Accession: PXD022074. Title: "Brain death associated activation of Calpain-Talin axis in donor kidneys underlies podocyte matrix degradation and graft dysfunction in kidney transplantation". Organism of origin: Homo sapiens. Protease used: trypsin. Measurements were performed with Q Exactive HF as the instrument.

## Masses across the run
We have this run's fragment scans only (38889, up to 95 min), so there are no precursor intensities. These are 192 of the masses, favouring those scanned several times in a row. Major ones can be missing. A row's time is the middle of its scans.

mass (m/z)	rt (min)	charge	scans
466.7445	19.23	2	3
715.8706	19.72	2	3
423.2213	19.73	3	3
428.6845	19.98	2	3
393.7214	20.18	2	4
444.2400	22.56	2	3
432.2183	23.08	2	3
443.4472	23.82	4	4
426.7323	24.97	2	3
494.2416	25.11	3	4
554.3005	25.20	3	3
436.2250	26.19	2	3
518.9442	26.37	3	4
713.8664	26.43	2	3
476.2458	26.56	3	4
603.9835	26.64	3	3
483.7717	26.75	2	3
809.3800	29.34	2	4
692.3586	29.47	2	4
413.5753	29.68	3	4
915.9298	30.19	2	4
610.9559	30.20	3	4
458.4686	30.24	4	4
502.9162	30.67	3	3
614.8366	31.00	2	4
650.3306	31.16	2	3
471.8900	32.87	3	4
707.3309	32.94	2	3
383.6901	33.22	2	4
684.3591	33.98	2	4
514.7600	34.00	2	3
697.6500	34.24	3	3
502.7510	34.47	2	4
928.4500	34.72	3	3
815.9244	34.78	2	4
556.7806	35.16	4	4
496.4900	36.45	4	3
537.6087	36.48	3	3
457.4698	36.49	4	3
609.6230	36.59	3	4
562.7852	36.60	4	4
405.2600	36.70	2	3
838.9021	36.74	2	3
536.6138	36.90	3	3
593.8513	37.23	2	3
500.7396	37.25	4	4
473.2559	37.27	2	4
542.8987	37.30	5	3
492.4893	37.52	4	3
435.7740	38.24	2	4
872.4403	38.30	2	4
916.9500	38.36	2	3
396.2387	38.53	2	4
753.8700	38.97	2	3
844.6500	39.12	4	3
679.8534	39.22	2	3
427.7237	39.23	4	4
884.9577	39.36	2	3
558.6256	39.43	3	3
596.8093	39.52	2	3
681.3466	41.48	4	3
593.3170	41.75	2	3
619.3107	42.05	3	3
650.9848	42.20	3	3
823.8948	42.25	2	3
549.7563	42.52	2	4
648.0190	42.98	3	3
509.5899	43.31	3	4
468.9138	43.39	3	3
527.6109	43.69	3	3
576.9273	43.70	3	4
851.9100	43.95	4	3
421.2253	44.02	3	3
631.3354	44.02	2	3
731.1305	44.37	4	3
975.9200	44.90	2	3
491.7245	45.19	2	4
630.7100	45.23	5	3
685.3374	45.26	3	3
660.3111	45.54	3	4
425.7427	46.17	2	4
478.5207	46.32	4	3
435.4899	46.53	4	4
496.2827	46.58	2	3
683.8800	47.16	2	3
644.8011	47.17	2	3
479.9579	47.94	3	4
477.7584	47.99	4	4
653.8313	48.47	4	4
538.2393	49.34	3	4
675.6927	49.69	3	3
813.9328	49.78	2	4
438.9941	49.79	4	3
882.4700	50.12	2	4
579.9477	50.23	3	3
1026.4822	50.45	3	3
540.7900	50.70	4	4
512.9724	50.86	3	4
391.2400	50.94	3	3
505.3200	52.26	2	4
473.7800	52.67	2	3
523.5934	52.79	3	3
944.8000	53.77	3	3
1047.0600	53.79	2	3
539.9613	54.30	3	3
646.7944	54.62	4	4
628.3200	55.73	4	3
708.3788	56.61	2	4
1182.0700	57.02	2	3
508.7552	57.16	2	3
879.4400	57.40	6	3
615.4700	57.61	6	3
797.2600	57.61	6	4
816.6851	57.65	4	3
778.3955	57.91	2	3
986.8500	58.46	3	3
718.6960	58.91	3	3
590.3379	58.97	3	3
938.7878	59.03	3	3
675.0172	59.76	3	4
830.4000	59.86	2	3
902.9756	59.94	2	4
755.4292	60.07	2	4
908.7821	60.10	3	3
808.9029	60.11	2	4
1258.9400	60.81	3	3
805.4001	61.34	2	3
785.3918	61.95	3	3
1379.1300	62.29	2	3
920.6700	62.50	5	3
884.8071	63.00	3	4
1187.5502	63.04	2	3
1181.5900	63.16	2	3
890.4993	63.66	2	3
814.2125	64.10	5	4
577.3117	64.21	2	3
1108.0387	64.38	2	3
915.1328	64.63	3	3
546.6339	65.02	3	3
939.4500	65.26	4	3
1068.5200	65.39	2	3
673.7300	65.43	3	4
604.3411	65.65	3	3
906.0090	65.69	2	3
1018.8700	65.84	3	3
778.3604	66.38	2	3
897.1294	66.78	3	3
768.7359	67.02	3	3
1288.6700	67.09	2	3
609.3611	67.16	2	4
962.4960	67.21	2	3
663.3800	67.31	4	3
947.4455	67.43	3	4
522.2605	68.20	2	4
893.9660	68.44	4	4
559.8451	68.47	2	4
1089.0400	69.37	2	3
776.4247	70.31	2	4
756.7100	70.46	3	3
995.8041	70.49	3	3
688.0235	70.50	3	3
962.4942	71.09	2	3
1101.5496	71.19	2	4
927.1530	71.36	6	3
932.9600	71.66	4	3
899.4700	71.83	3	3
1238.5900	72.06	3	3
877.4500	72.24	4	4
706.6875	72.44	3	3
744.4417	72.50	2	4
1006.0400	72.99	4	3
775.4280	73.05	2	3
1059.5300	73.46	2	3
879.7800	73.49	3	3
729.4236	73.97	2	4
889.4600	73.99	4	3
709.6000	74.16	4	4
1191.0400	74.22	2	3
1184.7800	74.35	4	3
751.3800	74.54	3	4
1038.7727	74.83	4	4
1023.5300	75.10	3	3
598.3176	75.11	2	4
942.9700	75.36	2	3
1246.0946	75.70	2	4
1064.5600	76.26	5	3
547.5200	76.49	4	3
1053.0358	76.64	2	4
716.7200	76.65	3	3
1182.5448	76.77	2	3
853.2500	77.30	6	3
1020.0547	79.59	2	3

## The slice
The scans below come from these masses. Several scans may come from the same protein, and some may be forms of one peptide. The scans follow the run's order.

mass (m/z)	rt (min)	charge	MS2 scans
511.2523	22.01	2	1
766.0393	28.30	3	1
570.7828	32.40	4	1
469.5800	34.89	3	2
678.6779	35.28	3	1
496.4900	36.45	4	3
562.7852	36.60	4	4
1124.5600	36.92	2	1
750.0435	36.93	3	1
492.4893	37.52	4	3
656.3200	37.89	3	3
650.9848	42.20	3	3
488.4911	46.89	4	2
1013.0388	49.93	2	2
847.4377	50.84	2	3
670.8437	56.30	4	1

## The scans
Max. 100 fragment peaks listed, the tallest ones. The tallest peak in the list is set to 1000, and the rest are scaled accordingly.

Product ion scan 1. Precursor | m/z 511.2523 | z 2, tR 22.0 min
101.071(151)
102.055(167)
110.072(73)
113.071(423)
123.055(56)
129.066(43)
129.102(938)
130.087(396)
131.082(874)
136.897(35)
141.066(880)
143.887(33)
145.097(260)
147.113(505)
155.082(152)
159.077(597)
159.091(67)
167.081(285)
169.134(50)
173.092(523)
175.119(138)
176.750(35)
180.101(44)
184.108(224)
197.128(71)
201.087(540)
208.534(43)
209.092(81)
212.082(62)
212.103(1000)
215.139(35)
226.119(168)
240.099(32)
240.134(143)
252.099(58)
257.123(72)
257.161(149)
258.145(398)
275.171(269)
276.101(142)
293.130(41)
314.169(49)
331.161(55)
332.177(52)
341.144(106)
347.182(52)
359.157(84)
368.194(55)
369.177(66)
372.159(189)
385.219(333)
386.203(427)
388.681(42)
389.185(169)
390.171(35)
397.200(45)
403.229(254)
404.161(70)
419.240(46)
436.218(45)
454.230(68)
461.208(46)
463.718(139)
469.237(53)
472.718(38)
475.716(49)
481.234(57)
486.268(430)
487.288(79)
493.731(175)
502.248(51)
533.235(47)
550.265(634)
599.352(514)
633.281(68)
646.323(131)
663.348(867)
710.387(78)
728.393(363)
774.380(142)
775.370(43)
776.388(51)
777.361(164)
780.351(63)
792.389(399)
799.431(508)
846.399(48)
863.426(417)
Assignment: GTAELM(+15.99)QQK
Confidence: high, 99%
Identified fragments:
Imm-Q	101.071
Imm-E	102.055
y1-H2O	129.102
y1-NH3	130.087
a2	131.082
b2-H2O	141.066
int(TA-CO)	145.097
y1	147.113
int(TA-H2O)	155.082
b2	159.077
int(TA)	173.092
int(AE)	201.087
b3-H2O	212.103
int(QQ)	257.123
y2-H2O	257.161
y2-NH3	258.145
y2	275.171
int(M(+15.99)Q)	276.101
int(AEL)	314.169
a4	331.161
y5++	332.177
b4-H2O	341.144
b4	359.157
int(ELM(+15.99)-H2O)	372.159
y3-H2O	385.219
y3-NH3	386.203
int(LM(+15.99)Q)	389.185
int(ELM(+15.99))	390.171
y3	403.229
int(M(+15.99)QQ)	404.161
b5-H2O	454.230
int(AELM(+15.99))	461.208
y4-CH4SO	486.268
p-H2O++	502.248
y4-NH3	533.235
y4	550.265
y5-CH4SO	599.352
y5-NH3	646.323
y5	663.348
y6-CH4SO	728.393
y6-H2O	774.380
y6-NH3	775.370
y6	792.389
y7-CH4SO	799.431
y7-NH3	846.399
y7	863.426

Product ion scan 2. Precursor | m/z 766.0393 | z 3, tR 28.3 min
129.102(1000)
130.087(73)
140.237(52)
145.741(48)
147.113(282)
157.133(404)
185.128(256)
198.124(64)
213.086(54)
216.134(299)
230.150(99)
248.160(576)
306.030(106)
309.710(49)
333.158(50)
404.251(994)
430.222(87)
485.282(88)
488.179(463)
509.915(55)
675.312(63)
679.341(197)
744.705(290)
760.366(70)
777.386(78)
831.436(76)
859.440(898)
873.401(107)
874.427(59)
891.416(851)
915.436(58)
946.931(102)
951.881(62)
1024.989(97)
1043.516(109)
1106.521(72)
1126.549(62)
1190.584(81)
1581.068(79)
Assignment: IASGRPYNPSM(+15.99)SKPDGW(+31.99)GVTK
Confidence: fairly high, 85%
Identified fragments:
y1-H2O	129.102
y1-NH3	130.087
y1	147.113
a2	157.133
b2	185.128
int(SK-H2O)	198.124
int(PD)	213.086
int(SK)	216.134
y2-H2O	230.150
y2	248.160
y4	404.251
b8++	430.222
b5	485.282
int(PDGW(+31.99))	488.179
y6	679.341
p-CH4SO+++	744.705
p-NH3+++	760.366
b8	859.440
y8-H2O	873.401
y8	891.416
b17++	946.931
b19++	1024.989
b10	1043.516

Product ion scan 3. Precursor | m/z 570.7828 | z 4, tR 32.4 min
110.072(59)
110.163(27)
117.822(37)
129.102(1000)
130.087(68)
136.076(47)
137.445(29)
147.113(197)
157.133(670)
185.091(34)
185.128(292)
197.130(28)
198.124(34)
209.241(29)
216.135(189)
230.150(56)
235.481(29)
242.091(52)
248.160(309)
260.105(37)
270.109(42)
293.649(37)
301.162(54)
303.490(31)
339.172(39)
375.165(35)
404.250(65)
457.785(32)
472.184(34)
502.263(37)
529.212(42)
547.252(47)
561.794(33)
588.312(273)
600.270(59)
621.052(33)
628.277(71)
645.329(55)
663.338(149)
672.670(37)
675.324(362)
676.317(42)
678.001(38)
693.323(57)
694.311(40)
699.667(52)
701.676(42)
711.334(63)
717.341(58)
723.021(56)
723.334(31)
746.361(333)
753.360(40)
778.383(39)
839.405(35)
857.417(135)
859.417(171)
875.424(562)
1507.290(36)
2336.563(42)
Compared with scan 2, this peptide measures about 15.99 Da lighter. Shared peaks include scan 2's b2, y1, y2 and y4. Moved by the same mass: scan 2's y8 to 875.424.
Assignment: IASGRPYNPSM(+15.99)SKPDGW(+15.99)GVTK
Confidence: medium, 70%
Identified fragments:
y1-H2O	129.102
y1-NH3	130.087
Imm-Y	136.076
y1	147.113
a2	157.133
int(PS)	185.091
b2	185.128
int(SK-H2O)	198.124
int(SK)	216.135
y2-H2O	230.150
y2	248.160
int(GW(+15.99))	260.105
int(PDG)	270.109
int(SGR)	301.162
int(PYN)	375.165
y4	404.250
int(PDGW(+15.99))	472.184
y9++	502.263
int(PSM(+15.99)SK)	547.252
y5-H2O	588.312
y6-H2O	645.329
y13++	711.334
y8-H2O	857.417
y8	875.424

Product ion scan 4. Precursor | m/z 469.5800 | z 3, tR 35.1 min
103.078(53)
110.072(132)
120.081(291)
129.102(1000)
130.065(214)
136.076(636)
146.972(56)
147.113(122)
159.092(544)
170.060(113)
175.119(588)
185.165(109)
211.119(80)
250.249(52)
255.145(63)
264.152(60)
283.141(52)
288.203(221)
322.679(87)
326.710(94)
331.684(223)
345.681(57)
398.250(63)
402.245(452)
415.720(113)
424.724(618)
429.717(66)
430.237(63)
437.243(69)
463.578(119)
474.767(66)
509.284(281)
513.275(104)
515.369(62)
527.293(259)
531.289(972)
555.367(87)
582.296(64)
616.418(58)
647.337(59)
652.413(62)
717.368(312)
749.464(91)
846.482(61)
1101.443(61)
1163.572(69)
Assignment: (+42.01)-ARKEYWENLR
Confidence: medium, 80%
Identified fragments:
Imm-Y	136.076
Imm-W	159.092
y1	175.119
b4-H2O++	255.145
b4++	264.152
y2	288.203
b5++	345.681
b3	398.250
y3	402.245
b6-H2O++	429.717
p-H2O+++	463.578
b4-H2O	509.284
y4-H2O	513.275
b4	527.293
y4	531.289
y9++	647.337
y5	717.368

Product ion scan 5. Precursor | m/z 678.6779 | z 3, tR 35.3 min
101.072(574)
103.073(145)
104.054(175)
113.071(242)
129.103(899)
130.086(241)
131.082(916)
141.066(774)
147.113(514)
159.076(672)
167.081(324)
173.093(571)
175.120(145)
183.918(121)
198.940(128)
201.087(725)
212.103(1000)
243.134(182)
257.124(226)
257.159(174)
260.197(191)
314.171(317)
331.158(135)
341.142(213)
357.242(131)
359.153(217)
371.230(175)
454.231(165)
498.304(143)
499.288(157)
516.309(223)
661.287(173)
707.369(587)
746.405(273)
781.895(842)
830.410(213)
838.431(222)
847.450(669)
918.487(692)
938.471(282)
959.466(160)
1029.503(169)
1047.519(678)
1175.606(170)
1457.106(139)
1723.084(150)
Relative to scan 1, this peptide measures about 1012.52 Da heavier. Recurring here: scan 1's b2, b4 and y1. Moved by the same mass, divided by the ion's charge: scan 1's y5++ to 838.431 (y14++ here).
Assignment: GTAELMQQKEATTEQQLK
Confidence: high, 99%
Identified fragments:
Imm-Q	101.072
Imm-M	104.054
y1-H2O	129.103
y1-NH3	130.086
a2	131.082
b2-H2O	141.066
y1	147.113
b2	159.076
int(TA)	173.093
int(AE)	201.087
b3-H2O	212.103
int(EL)	243.134
int(QQ)	257.124
int(QK)	257.159
y2	260.197
y5-H2O++	314.171
a4	331.158
b4-H2O	341.142
b4	359.153
y3-NH3	371.230
b5-H2O	454.231
y4-H2O	498.304
y4-NH3	499.288
y4	516.309
y12-H2O++	707.369
y6	746.405
y13++	781.895
y7-NH3	830.410
y14++	838.431
y7	847.450
y8	918.487
y16++	938.471
y9-H2O	1029.503
y9	1047.519
y10	1175.606

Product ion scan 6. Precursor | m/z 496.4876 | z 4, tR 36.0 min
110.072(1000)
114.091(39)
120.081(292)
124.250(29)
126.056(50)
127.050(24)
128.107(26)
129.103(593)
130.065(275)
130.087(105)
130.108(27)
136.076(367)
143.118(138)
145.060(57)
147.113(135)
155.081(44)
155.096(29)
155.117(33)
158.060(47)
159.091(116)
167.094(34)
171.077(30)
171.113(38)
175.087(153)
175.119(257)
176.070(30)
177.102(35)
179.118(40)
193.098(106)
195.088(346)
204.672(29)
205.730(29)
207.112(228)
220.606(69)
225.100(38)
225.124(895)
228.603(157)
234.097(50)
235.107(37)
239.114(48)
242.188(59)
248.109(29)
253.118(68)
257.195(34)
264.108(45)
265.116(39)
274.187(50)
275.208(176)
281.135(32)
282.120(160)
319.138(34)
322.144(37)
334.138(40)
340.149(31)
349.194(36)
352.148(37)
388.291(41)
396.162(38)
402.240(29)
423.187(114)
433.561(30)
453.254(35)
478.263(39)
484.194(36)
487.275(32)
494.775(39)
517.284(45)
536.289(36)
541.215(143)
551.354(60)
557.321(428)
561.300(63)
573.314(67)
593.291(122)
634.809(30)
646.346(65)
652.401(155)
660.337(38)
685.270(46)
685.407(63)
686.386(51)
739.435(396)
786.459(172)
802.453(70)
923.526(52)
Assignment: HGSW(+15.99)GSGLDM(+15.99)HTKPWVR
Confidence: fairly high, 90%
Identified fragments:
Imm-H	110.072
Imm-W	159.091
a2	167.094
y1	175.119
b2	195.088
b3-H2O	264.108
y2	274.187
b3	282.120
b7-H2O++	334.138
y10+++	433.561
y7-H2O++	453.254
b4	484.194
b5	541.215
y4	557.321
y9-CH4SO++	561.300
y9++	593.291
b7	685.270
y5	685.407
y6	786.459
y7	923.526

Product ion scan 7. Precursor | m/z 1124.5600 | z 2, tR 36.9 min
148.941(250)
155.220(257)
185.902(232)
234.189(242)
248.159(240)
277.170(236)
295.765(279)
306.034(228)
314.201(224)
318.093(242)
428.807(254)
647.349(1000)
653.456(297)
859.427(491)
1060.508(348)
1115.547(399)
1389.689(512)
Assignment: IASGRPYNPSMSKPDGWGVTK
Confidence: low, 60%
Identified fragments:
y2	248.159
y6	647.349
b8	859.427
p-H2O++	1115.547
b13	1389.689

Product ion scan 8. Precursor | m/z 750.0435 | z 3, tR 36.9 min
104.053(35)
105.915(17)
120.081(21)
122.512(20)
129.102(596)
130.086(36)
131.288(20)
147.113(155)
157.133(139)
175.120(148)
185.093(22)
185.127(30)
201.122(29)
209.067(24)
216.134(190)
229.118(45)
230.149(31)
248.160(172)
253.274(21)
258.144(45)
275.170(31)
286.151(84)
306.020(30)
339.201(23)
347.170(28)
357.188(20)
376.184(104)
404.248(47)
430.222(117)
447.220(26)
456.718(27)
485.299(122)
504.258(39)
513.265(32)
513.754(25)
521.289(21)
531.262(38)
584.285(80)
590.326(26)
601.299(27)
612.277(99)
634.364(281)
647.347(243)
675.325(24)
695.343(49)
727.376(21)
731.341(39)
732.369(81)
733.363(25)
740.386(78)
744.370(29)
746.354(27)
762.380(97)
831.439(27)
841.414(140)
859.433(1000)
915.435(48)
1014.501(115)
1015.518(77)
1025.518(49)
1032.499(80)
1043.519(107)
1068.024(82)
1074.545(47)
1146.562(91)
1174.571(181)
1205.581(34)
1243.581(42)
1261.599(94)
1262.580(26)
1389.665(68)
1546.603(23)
Relative to scan 2, this peptide measures about 47.99 Da lighter. The peaks in common include scan 2's b2, b8, b8++, b10, y1, y2 and y4.
Assignment: IASGRPYNPSMSKPDGWGVTK
Confidence: high, 99%
Identified fragments:
Imm-M	104.053
y1-H2O	129.102
y1-NH3	130.086
y1	147.113
a2	157.133
int(PS)	185.093
b2	185.127
int(VT)	201.122
int(SK)	216.134
y2-H2O	230.149
y2	248.160
int(GVT)	258.144
int(MSK)	347.170
y4	404.248
b8++	430.222
b10-H2O++	513.265
b10-NH3++	513.754
int(RPYN)	531.262
y5	590.326
int(PDGWGV)	612.277
y6	647.347
b13++	695.343
b7-H2O	727.376
p-NH3+++	744.370
y7	762.380
a8	831.439
y8-H2O	841.414
b8	859.433
b10-H2O	1025.518
y19++	1032.499
b10	1043.519
y20++	1068.024
y10	1074.545
a11	1146.562
b11	1174.571
y11	1205.581
b12-H2O	1243.581
b12	1261.599
y13	1389.665

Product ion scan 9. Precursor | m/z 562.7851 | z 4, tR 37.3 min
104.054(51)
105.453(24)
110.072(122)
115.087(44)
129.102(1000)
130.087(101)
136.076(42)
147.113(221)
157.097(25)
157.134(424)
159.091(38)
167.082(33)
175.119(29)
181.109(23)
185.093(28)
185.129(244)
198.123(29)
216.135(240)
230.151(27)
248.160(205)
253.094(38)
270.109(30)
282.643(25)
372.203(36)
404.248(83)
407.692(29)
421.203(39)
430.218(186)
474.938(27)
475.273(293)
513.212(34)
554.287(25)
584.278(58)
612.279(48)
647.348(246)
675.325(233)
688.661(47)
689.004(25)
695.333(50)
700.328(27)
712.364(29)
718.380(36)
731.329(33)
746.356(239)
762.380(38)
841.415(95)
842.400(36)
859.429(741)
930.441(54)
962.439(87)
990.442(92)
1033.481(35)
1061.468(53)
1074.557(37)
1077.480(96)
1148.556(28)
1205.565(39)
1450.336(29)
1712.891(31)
Same neutral mass as scan 8, at another charge and at about the same time. Recurring here: scan 8's b8, b8++, y1, y2, y4, y6, y7 and y10.
Assignment: IASGRPYNPSMSKPDGWGVTK
Confidence: fairly high, 90%
Identified fragments:
Imm-M	104.054
y1-H2O	129.102
y1-NH3	130.087
Imm-Y	136.076
y1	147.113
int(GV)	157.097
a2	157.134
Imm-W	159.091
int(PS-H2O)	167.082
int(PS)	185.093
b2	185.129
int(SK-H2O)	198.123
int(SK)	216.135
y2-H2O	230.151
y2	248.160
int(PDG)	270.109
y4	404.248
b8++	430.218
int(PDGWGV)	612.279
y6	647.348
y19+++	688.661
y13++	695.333
y20+++	712.364
y7	762.380
b8-H2O	841.415
b8-NH3	842.400
b8	859.429
y10	1074.557

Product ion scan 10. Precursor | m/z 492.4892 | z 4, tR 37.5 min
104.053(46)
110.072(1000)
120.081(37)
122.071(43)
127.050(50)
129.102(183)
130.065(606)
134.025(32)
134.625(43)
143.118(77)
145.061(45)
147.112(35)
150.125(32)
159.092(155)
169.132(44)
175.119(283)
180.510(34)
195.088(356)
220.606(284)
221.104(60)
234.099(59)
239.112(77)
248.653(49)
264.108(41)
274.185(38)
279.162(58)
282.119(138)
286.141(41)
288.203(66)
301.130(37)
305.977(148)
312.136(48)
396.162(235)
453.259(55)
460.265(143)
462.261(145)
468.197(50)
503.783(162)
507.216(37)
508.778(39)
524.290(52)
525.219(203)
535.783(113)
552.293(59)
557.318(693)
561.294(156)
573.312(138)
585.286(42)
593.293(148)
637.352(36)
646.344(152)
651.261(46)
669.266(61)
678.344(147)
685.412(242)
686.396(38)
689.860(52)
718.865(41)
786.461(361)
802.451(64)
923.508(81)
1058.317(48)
Against scan 6, the neutral mass is about 15.99 Da lighter. Shared peaks include scan 6's b3, y1, y2, y4, y5, y6, y7 and y9++. Moved by the same mass: that scan's b4 to 468.197, b5 to 525.219, b7 to 669.266.
Assignment: HGSWGSGLDM(+15.99)HTKPWVR
Confidence: high, 99%
Identified fragments:
Imm-M	104.053
Imm-H	110.072
int(GS-H2O)	127.050
int(GS)	145.061
Imm-W	159.092
y1	175.119
b2	195.088
int(HT-H2O)	221.104
int(HT)	239.112
b3-H2O	264.108
y2	274.185
y4++	279.162
b3	282.119
int(GLD)	286.141
y7-H2O++	453.259
y3	460.265
y7++	462.261
b4	468.197
y8-CH4SO++	503.783
b5	525.219
y8++	535.783
y4	557.318
y9-CH4SO++	561.294
y9++	593.293
y11-CH4SO++	646.344
b7-H2O	651.261
b7	669.266
y11++	678.344
y5	685.412
y6	786.461
y7	923.508

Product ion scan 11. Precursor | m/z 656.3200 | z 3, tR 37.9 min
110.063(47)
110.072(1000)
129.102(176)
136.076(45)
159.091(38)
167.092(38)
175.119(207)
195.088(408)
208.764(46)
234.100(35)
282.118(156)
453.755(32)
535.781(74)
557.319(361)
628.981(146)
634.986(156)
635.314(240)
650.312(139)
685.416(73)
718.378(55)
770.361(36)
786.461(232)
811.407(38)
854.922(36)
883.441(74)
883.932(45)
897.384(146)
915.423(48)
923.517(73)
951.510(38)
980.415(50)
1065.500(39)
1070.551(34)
Same neutral mass as scan 10, in a different charge state and at about the same time. The peaks in common include scan 10's b2, b3, y1, y4, y5, y6, y7 and y8++.
Assignment: HGSWGSGLDM(+15.99)HTKPWVR
Confidence: fairly high, 90%
Identified fragments:
Imm-H	110.072
Imm-W	159.091
a2	167.092
y1	175.119
b2	195.088
b3	282.118
y7-NH3++	453.755
y8++	535.781
y4	557.319
p-CH4SO+++	634.986
p-CH4SO+++ iso1	635.314
p-H2O+++	650.312
y5	685.416
y6	786.461
b9	897.384
y7	923.517
b10-CH4SO	980.415
y8	1070.551

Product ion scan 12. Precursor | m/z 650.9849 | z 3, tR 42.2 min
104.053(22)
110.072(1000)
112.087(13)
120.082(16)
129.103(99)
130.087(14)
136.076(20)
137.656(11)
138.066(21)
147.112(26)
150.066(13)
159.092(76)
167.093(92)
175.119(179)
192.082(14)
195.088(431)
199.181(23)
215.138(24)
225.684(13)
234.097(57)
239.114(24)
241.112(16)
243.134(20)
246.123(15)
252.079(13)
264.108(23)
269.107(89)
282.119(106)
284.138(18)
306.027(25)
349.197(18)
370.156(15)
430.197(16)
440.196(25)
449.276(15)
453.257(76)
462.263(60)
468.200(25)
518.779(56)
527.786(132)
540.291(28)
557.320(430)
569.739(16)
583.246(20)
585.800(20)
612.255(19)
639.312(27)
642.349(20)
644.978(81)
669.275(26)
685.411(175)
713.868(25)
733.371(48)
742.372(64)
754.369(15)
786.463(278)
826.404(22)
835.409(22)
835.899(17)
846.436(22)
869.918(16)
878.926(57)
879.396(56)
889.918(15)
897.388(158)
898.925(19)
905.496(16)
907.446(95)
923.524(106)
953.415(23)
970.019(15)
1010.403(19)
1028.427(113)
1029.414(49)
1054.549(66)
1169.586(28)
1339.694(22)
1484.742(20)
Compared with scan 10, this peptide measures about 15.99 Da lighter. Shared peaks include scan 10's b4, b7, y1, y4, y5, y6, y7 and y7++. Shifted by that mass, divided by the ion's charge: that scan's y8++ to 527.786.
Assignment: HGSWGSGLDMHTKPWVR
Confidence: high, 99%
Identified fragments:
Imm-M	104.053
Imm-H	110.072
Imm-R-NH3	112.087
Imm-W	159.092
a2	167.093
y1	175.119
b2	195.088
int(HT)	239.114
int(MH-CO)	241.112
b3-H2O	264.108
int(MH)	269.107
b3	282.119
int(PW)	284.138
int(MHT)	370.156
b9-H2O++	440.196
y7-H2O++	453.257
y7++	462.263
b4	468.200
y8-H2O++	518.779
y8++	527.786
y4-NH3	540.291
y4	557.320
b11++	583.246
b6	612.255
p-H2O+++	644.978
b7	669.275
y5	685.411
y12++	713.868
y13-H2O++	733.371
y13++	742.372
y6	786.463
y14-H2O++	826.404
y14++	835.409
y15-H2O++	869.918
y15++	878.926
b9	897.388
y16-NH3++	898.925
y16++	907.446
y7	923.524
b10-H2O	1010.403
b10	1028.427
y8	1054.549
y9	1169.586
y11	1339.694

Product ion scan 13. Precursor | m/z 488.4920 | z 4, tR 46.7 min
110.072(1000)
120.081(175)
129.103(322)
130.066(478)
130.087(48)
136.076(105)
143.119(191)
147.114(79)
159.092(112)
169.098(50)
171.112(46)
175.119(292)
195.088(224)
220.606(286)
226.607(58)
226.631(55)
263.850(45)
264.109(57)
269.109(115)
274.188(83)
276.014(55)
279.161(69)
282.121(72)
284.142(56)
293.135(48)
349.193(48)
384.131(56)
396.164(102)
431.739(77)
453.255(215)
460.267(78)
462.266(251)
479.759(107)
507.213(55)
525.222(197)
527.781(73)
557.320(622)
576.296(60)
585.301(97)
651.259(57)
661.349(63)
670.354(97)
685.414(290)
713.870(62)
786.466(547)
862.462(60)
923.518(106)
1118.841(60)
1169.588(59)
Same neutral mass as scan 12, at another charge, but 4 min later. Recurring here: that scan's y4, y5, y6, y7, y7++, y8++, y9 and y12++.
Assignment: HGSWGSGLDMHTKPWVR
Confidence: high, 99%
Identified fragments:
Imm-H	110.072
int(GL-CO)	143.119
Imm-W	159.092
int(GL)	171.112
y1	175.119
b2	195.088
b3-H2O	264.109
int(MH)	269.109
y2	274.188
y4++	279.161
b3	282.121
int(PW)	284.142
y7-H2O++	453.255
y3	460.267
y7++	462.266
b5-H2O	507.213
b5	525.222
y8++	527.781
y4	557.320
y9-H2O++	576.296
y9++	585.301
b7-H2O	651.259
y11-H2O++	661.349
y11++	670.354
y5	685.414
y12++	713.870
y6	786.466
y7	923.518
y9	1169.588

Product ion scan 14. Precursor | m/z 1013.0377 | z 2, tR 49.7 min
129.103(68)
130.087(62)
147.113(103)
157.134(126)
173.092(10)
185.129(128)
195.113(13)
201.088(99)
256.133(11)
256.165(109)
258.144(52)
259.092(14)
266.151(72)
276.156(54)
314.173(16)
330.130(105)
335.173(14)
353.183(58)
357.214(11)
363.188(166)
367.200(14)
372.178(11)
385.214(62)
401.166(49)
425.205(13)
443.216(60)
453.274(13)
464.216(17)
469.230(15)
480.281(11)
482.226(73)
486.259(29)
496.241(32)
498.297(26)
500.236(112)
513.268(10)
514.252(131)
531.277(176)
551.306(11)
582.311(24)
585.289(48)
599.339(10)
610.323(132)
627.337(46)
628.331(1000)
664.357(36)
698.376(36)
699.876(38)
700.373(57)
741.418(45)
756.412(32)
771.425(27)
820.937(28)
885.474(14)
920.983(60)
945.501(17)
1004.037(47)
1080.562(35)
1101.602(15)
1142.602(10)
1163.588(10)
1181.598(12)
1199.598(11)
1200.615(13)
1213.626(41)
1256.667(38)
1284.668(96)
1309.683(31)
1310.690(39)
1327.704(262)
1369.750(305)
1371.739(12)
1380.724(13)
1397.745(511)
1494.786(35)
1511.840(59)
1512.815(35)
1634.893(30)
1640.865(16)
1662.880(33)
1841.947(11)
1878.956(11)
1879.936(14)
Assignment: AIAEELAPERGFLPPASEK
Confidence: high, 99%
Identified fragments:
y1-H2O	129.103
y1-NH3	130.087
y1	147.113
a2	157.134
int(AE-CO)	173.092
b2	185.129
int(PP)	195.113
int(AE)	201.088
b3	256.165
y2-H2O	258.144
int(EE)	259.092
int(PPA)	266.151
y2	276.156
int(IAE)	314.173
int(AEE)	330.130
int(PPAS)	353.183
a4	357.214
y3	363.188
b4-H2O	367.200
int(EEL)	372.178
b4	385.214
int(IAEE)	443.216
int(PPASE)	482.226
a5	486.259
b5-H2O	496.241
y5-H2O	513.268
b5	514.252
y5	531.277
y10++	551.306
a6	599.339
y6-H2O	610.323
b6	627.337
y6	628.331
y12++	664.357
b7	698.376
y13++	699.876
y13++ iso1	700.373
y7	741.418
y14++	756.412
y15++	820.937
y17++	920.983
y9	945.501
p-H2O++	1004.037
b10	1080.562
y10	1101.602
y11-NH3	1213.626
a12	1256.667
b12	1284.668
y12-H2O	1309.683
y12-NH3	1310.690
y12	1327.704
a13	1369.750
b13-NH3	1380.724
b13	1397.745
b14	1494.786
y14	1511.840
a16	1634.893
y15	1640.865
b16	1662.880
b18	1878.956

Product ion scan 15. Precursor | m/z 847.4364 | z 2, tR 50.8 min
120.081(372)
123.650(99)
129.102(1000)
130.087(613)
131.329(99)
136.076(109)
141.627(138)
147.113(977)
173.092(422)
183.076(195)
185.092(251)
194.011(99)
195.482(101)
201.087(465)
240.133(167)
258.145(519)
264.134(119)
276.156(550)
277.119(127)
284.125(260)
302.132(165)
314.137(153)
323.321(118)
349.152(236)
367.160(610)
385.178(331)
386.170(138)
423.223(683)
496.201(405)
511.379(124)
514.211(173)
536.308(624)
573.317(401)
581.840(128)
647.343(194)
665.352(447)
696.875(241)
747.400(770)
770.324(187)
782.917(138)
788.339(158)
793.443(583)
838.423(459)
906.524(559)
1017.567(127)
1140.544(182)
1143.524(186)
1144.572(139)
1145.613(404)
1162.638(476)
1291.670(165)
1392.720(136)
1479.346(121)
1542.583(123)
Assignment: EATTEQQLKELFEK
Confidence: high, 99%
Identified fragments:
Imm-F	120.081
y1-H2O	129.102
y1-NH3	130.087
y1	147.113
a2	173.092
b2-H2O	183.076
b2	201.087
y2-H2O	258.145
y2	276.156
int(FE)	277.119
b3-H2O	284.125
b3	302.132
b4-H2O	385.178
y3	423.223
b5-H2O	514.211
y4	536.308
y9-NH3++	573.317
y5-H2O	647.343
y5	665.352
y11++	696.875
y12++	747.400
b7-H2O	770.324
y13++	782.917
b7	788.339
y6	793.443
p-H2O++	838.423
y7	906.524
y8-NH3	1017.567
b10-H2O	1140.544
y9-NH3	1145.613
y9	1162.638
y10	1291.670
y11	1392.720

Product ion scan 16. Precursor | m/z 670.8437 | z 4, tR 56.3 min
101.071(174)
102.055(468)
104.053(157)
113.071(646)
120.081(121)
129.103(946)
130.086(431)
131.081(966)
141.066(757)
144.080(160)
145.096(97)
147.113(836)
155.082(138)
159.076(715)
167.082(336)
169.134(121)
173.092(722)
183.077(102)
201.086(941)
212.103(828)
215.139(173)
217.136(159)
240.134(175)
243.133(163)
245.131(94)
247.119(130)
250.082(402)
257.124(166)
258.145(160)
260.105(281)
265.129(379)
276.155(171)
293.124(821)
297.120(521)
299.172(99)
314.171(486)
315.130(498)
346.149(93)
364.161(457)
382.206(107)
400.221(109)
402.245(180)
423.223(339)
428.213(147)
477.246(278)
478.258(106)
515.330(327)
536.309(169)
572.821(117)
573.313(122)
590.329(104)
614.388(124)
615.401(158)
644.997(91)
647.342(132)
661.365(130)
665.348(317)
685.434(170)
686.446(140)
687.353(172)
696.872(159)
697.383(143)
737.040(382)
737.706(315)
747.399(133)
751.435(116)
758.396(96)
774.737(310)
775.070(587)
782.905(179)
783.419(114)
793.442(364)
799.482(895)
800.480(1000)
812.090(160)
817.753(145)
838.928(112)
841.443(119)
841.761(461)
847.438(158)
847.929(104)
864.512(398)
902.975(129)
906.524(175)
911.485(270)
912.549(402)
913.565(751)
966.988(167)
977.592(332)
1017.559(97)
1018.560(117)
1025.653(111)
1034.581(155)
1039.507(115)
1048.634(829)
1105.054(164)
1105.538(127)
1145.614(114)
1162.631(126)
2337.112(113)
Compared with scan 5, this peptide measures about 646.33 Da heavier. Recurring here: that scan's b2 and y1. Moved by the same mass, divided by the ion's charge: that scan's y2 to 906.524 (y7 here), y4 to 1162.631 (y9 here), y13++ to 1105.054 (y18++ here).
Assignment: GTAELMQQKEATTEQQLKELFEK
Confidence: high, 99%
Identified fragments:
Imm-Q	101.071
Imm-E	102.055
Imm-M	104.053
Imm-F	120.081
y1-H2O	129.103
y1-NH3	130.086
a2	131.081
b2-H2O	141.066
y1	147.113
b2	159.076
b3-H2O	212.103
y2-H2O	258.145
y2	276.155
int(AEL)	314.171
y3	423.223
y4	536.309
y9-H2O++	572.821
y9-NH3++	573.313
y5-H2O	647.342
y5	665.348
y11++	696.872
y18+++	737.040
y12++	747.399
y19+++	774.737
y19+++ iso1	775.070
y13++	782.905
y6	793.442
y20+++	817.753
y14-NH3++	838.928
y21+++	841.443
y14++	847.438
y15-NH3++	902.975
y7	906.524
y15++	911.485
y16-NH3++	966.988
y8-NH3	1017.559
y8-NH3 iso1	1018.560
y8	1034.581
y18++	1105.054
y9-NH3	1145.614
y9	1162.631
Likely co-fragmented peptide: EANLLNAVIVQR/2 at m/z 670.39, with b2 201.086, b3 315.130, y3 402.245, b4 428.213, y4 515.330, y6 685.434, y7 799.482

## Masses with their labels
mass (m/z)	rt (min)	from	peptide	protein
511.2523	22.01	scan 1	GTAELM(+15.99)QQK	BHMT
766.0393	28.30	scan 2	IASGRPYNPSM(+15.99)SKPDGW(+31.99)GVTK	BHMT
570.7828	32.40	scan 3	IASGRPYNPSM(+15.99)SKPDGW(+15.99)GVTK (uncertain)	BHMT, if the peptide is right
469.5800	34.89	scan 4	(+42.01)-ARKEYWENLR (uncertain)	BHMT, if the peptide is right
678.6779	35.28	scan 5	GTAELMQQKEATTEQQLK	BHMT
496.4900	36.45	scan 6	HGSW(+15.99)GSGLDM(+15.99)HTKPWVR	BHMT
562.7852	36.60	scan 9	IASGRPYNPSMSKPDGWGVTK	BHMT
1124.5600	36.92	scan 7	IASGRPYNPSMSKPDGWGVTK (uncertain)	BHMT, if the peptide is right
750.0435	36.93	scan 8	IASGRPYNPSMSKPDGWGVTK	BHMT
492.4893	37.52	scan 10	HGSWGSGLDM(+15.99)HTKPWVR	BHMT
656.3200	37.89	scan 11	HGSWGSGLDM(+15.99)HTKPWVR	BHMT
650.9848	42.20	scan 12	HGSWGSGLDMHTKPWVR	BHMT
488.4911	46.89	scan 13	HGSWGSGLDMHTKPWVR	BHMT
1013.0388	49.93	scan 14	AIAEELAPERGFLPPASEK	BHMT (or a close relative)
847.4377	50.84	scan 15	EATTEQQLKELFEK	BHMT
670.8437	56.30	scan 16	GTAELMQQKEATTEQQLKELFEK	BHMT

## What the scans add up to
- Scans 1, 2, 5, 6, 8, 9, 10, 11, 12, 13, 14, 15 and 16: 7 peptides of Betaine--homocysteine S-methyltransferase 1 (BHMT, Q93088). These scans cover residues 309-344 and 357-400 of its 406 residues. 1 of the peptides could also come from a close relative. Scans 3, 4 and 7 may belong here too.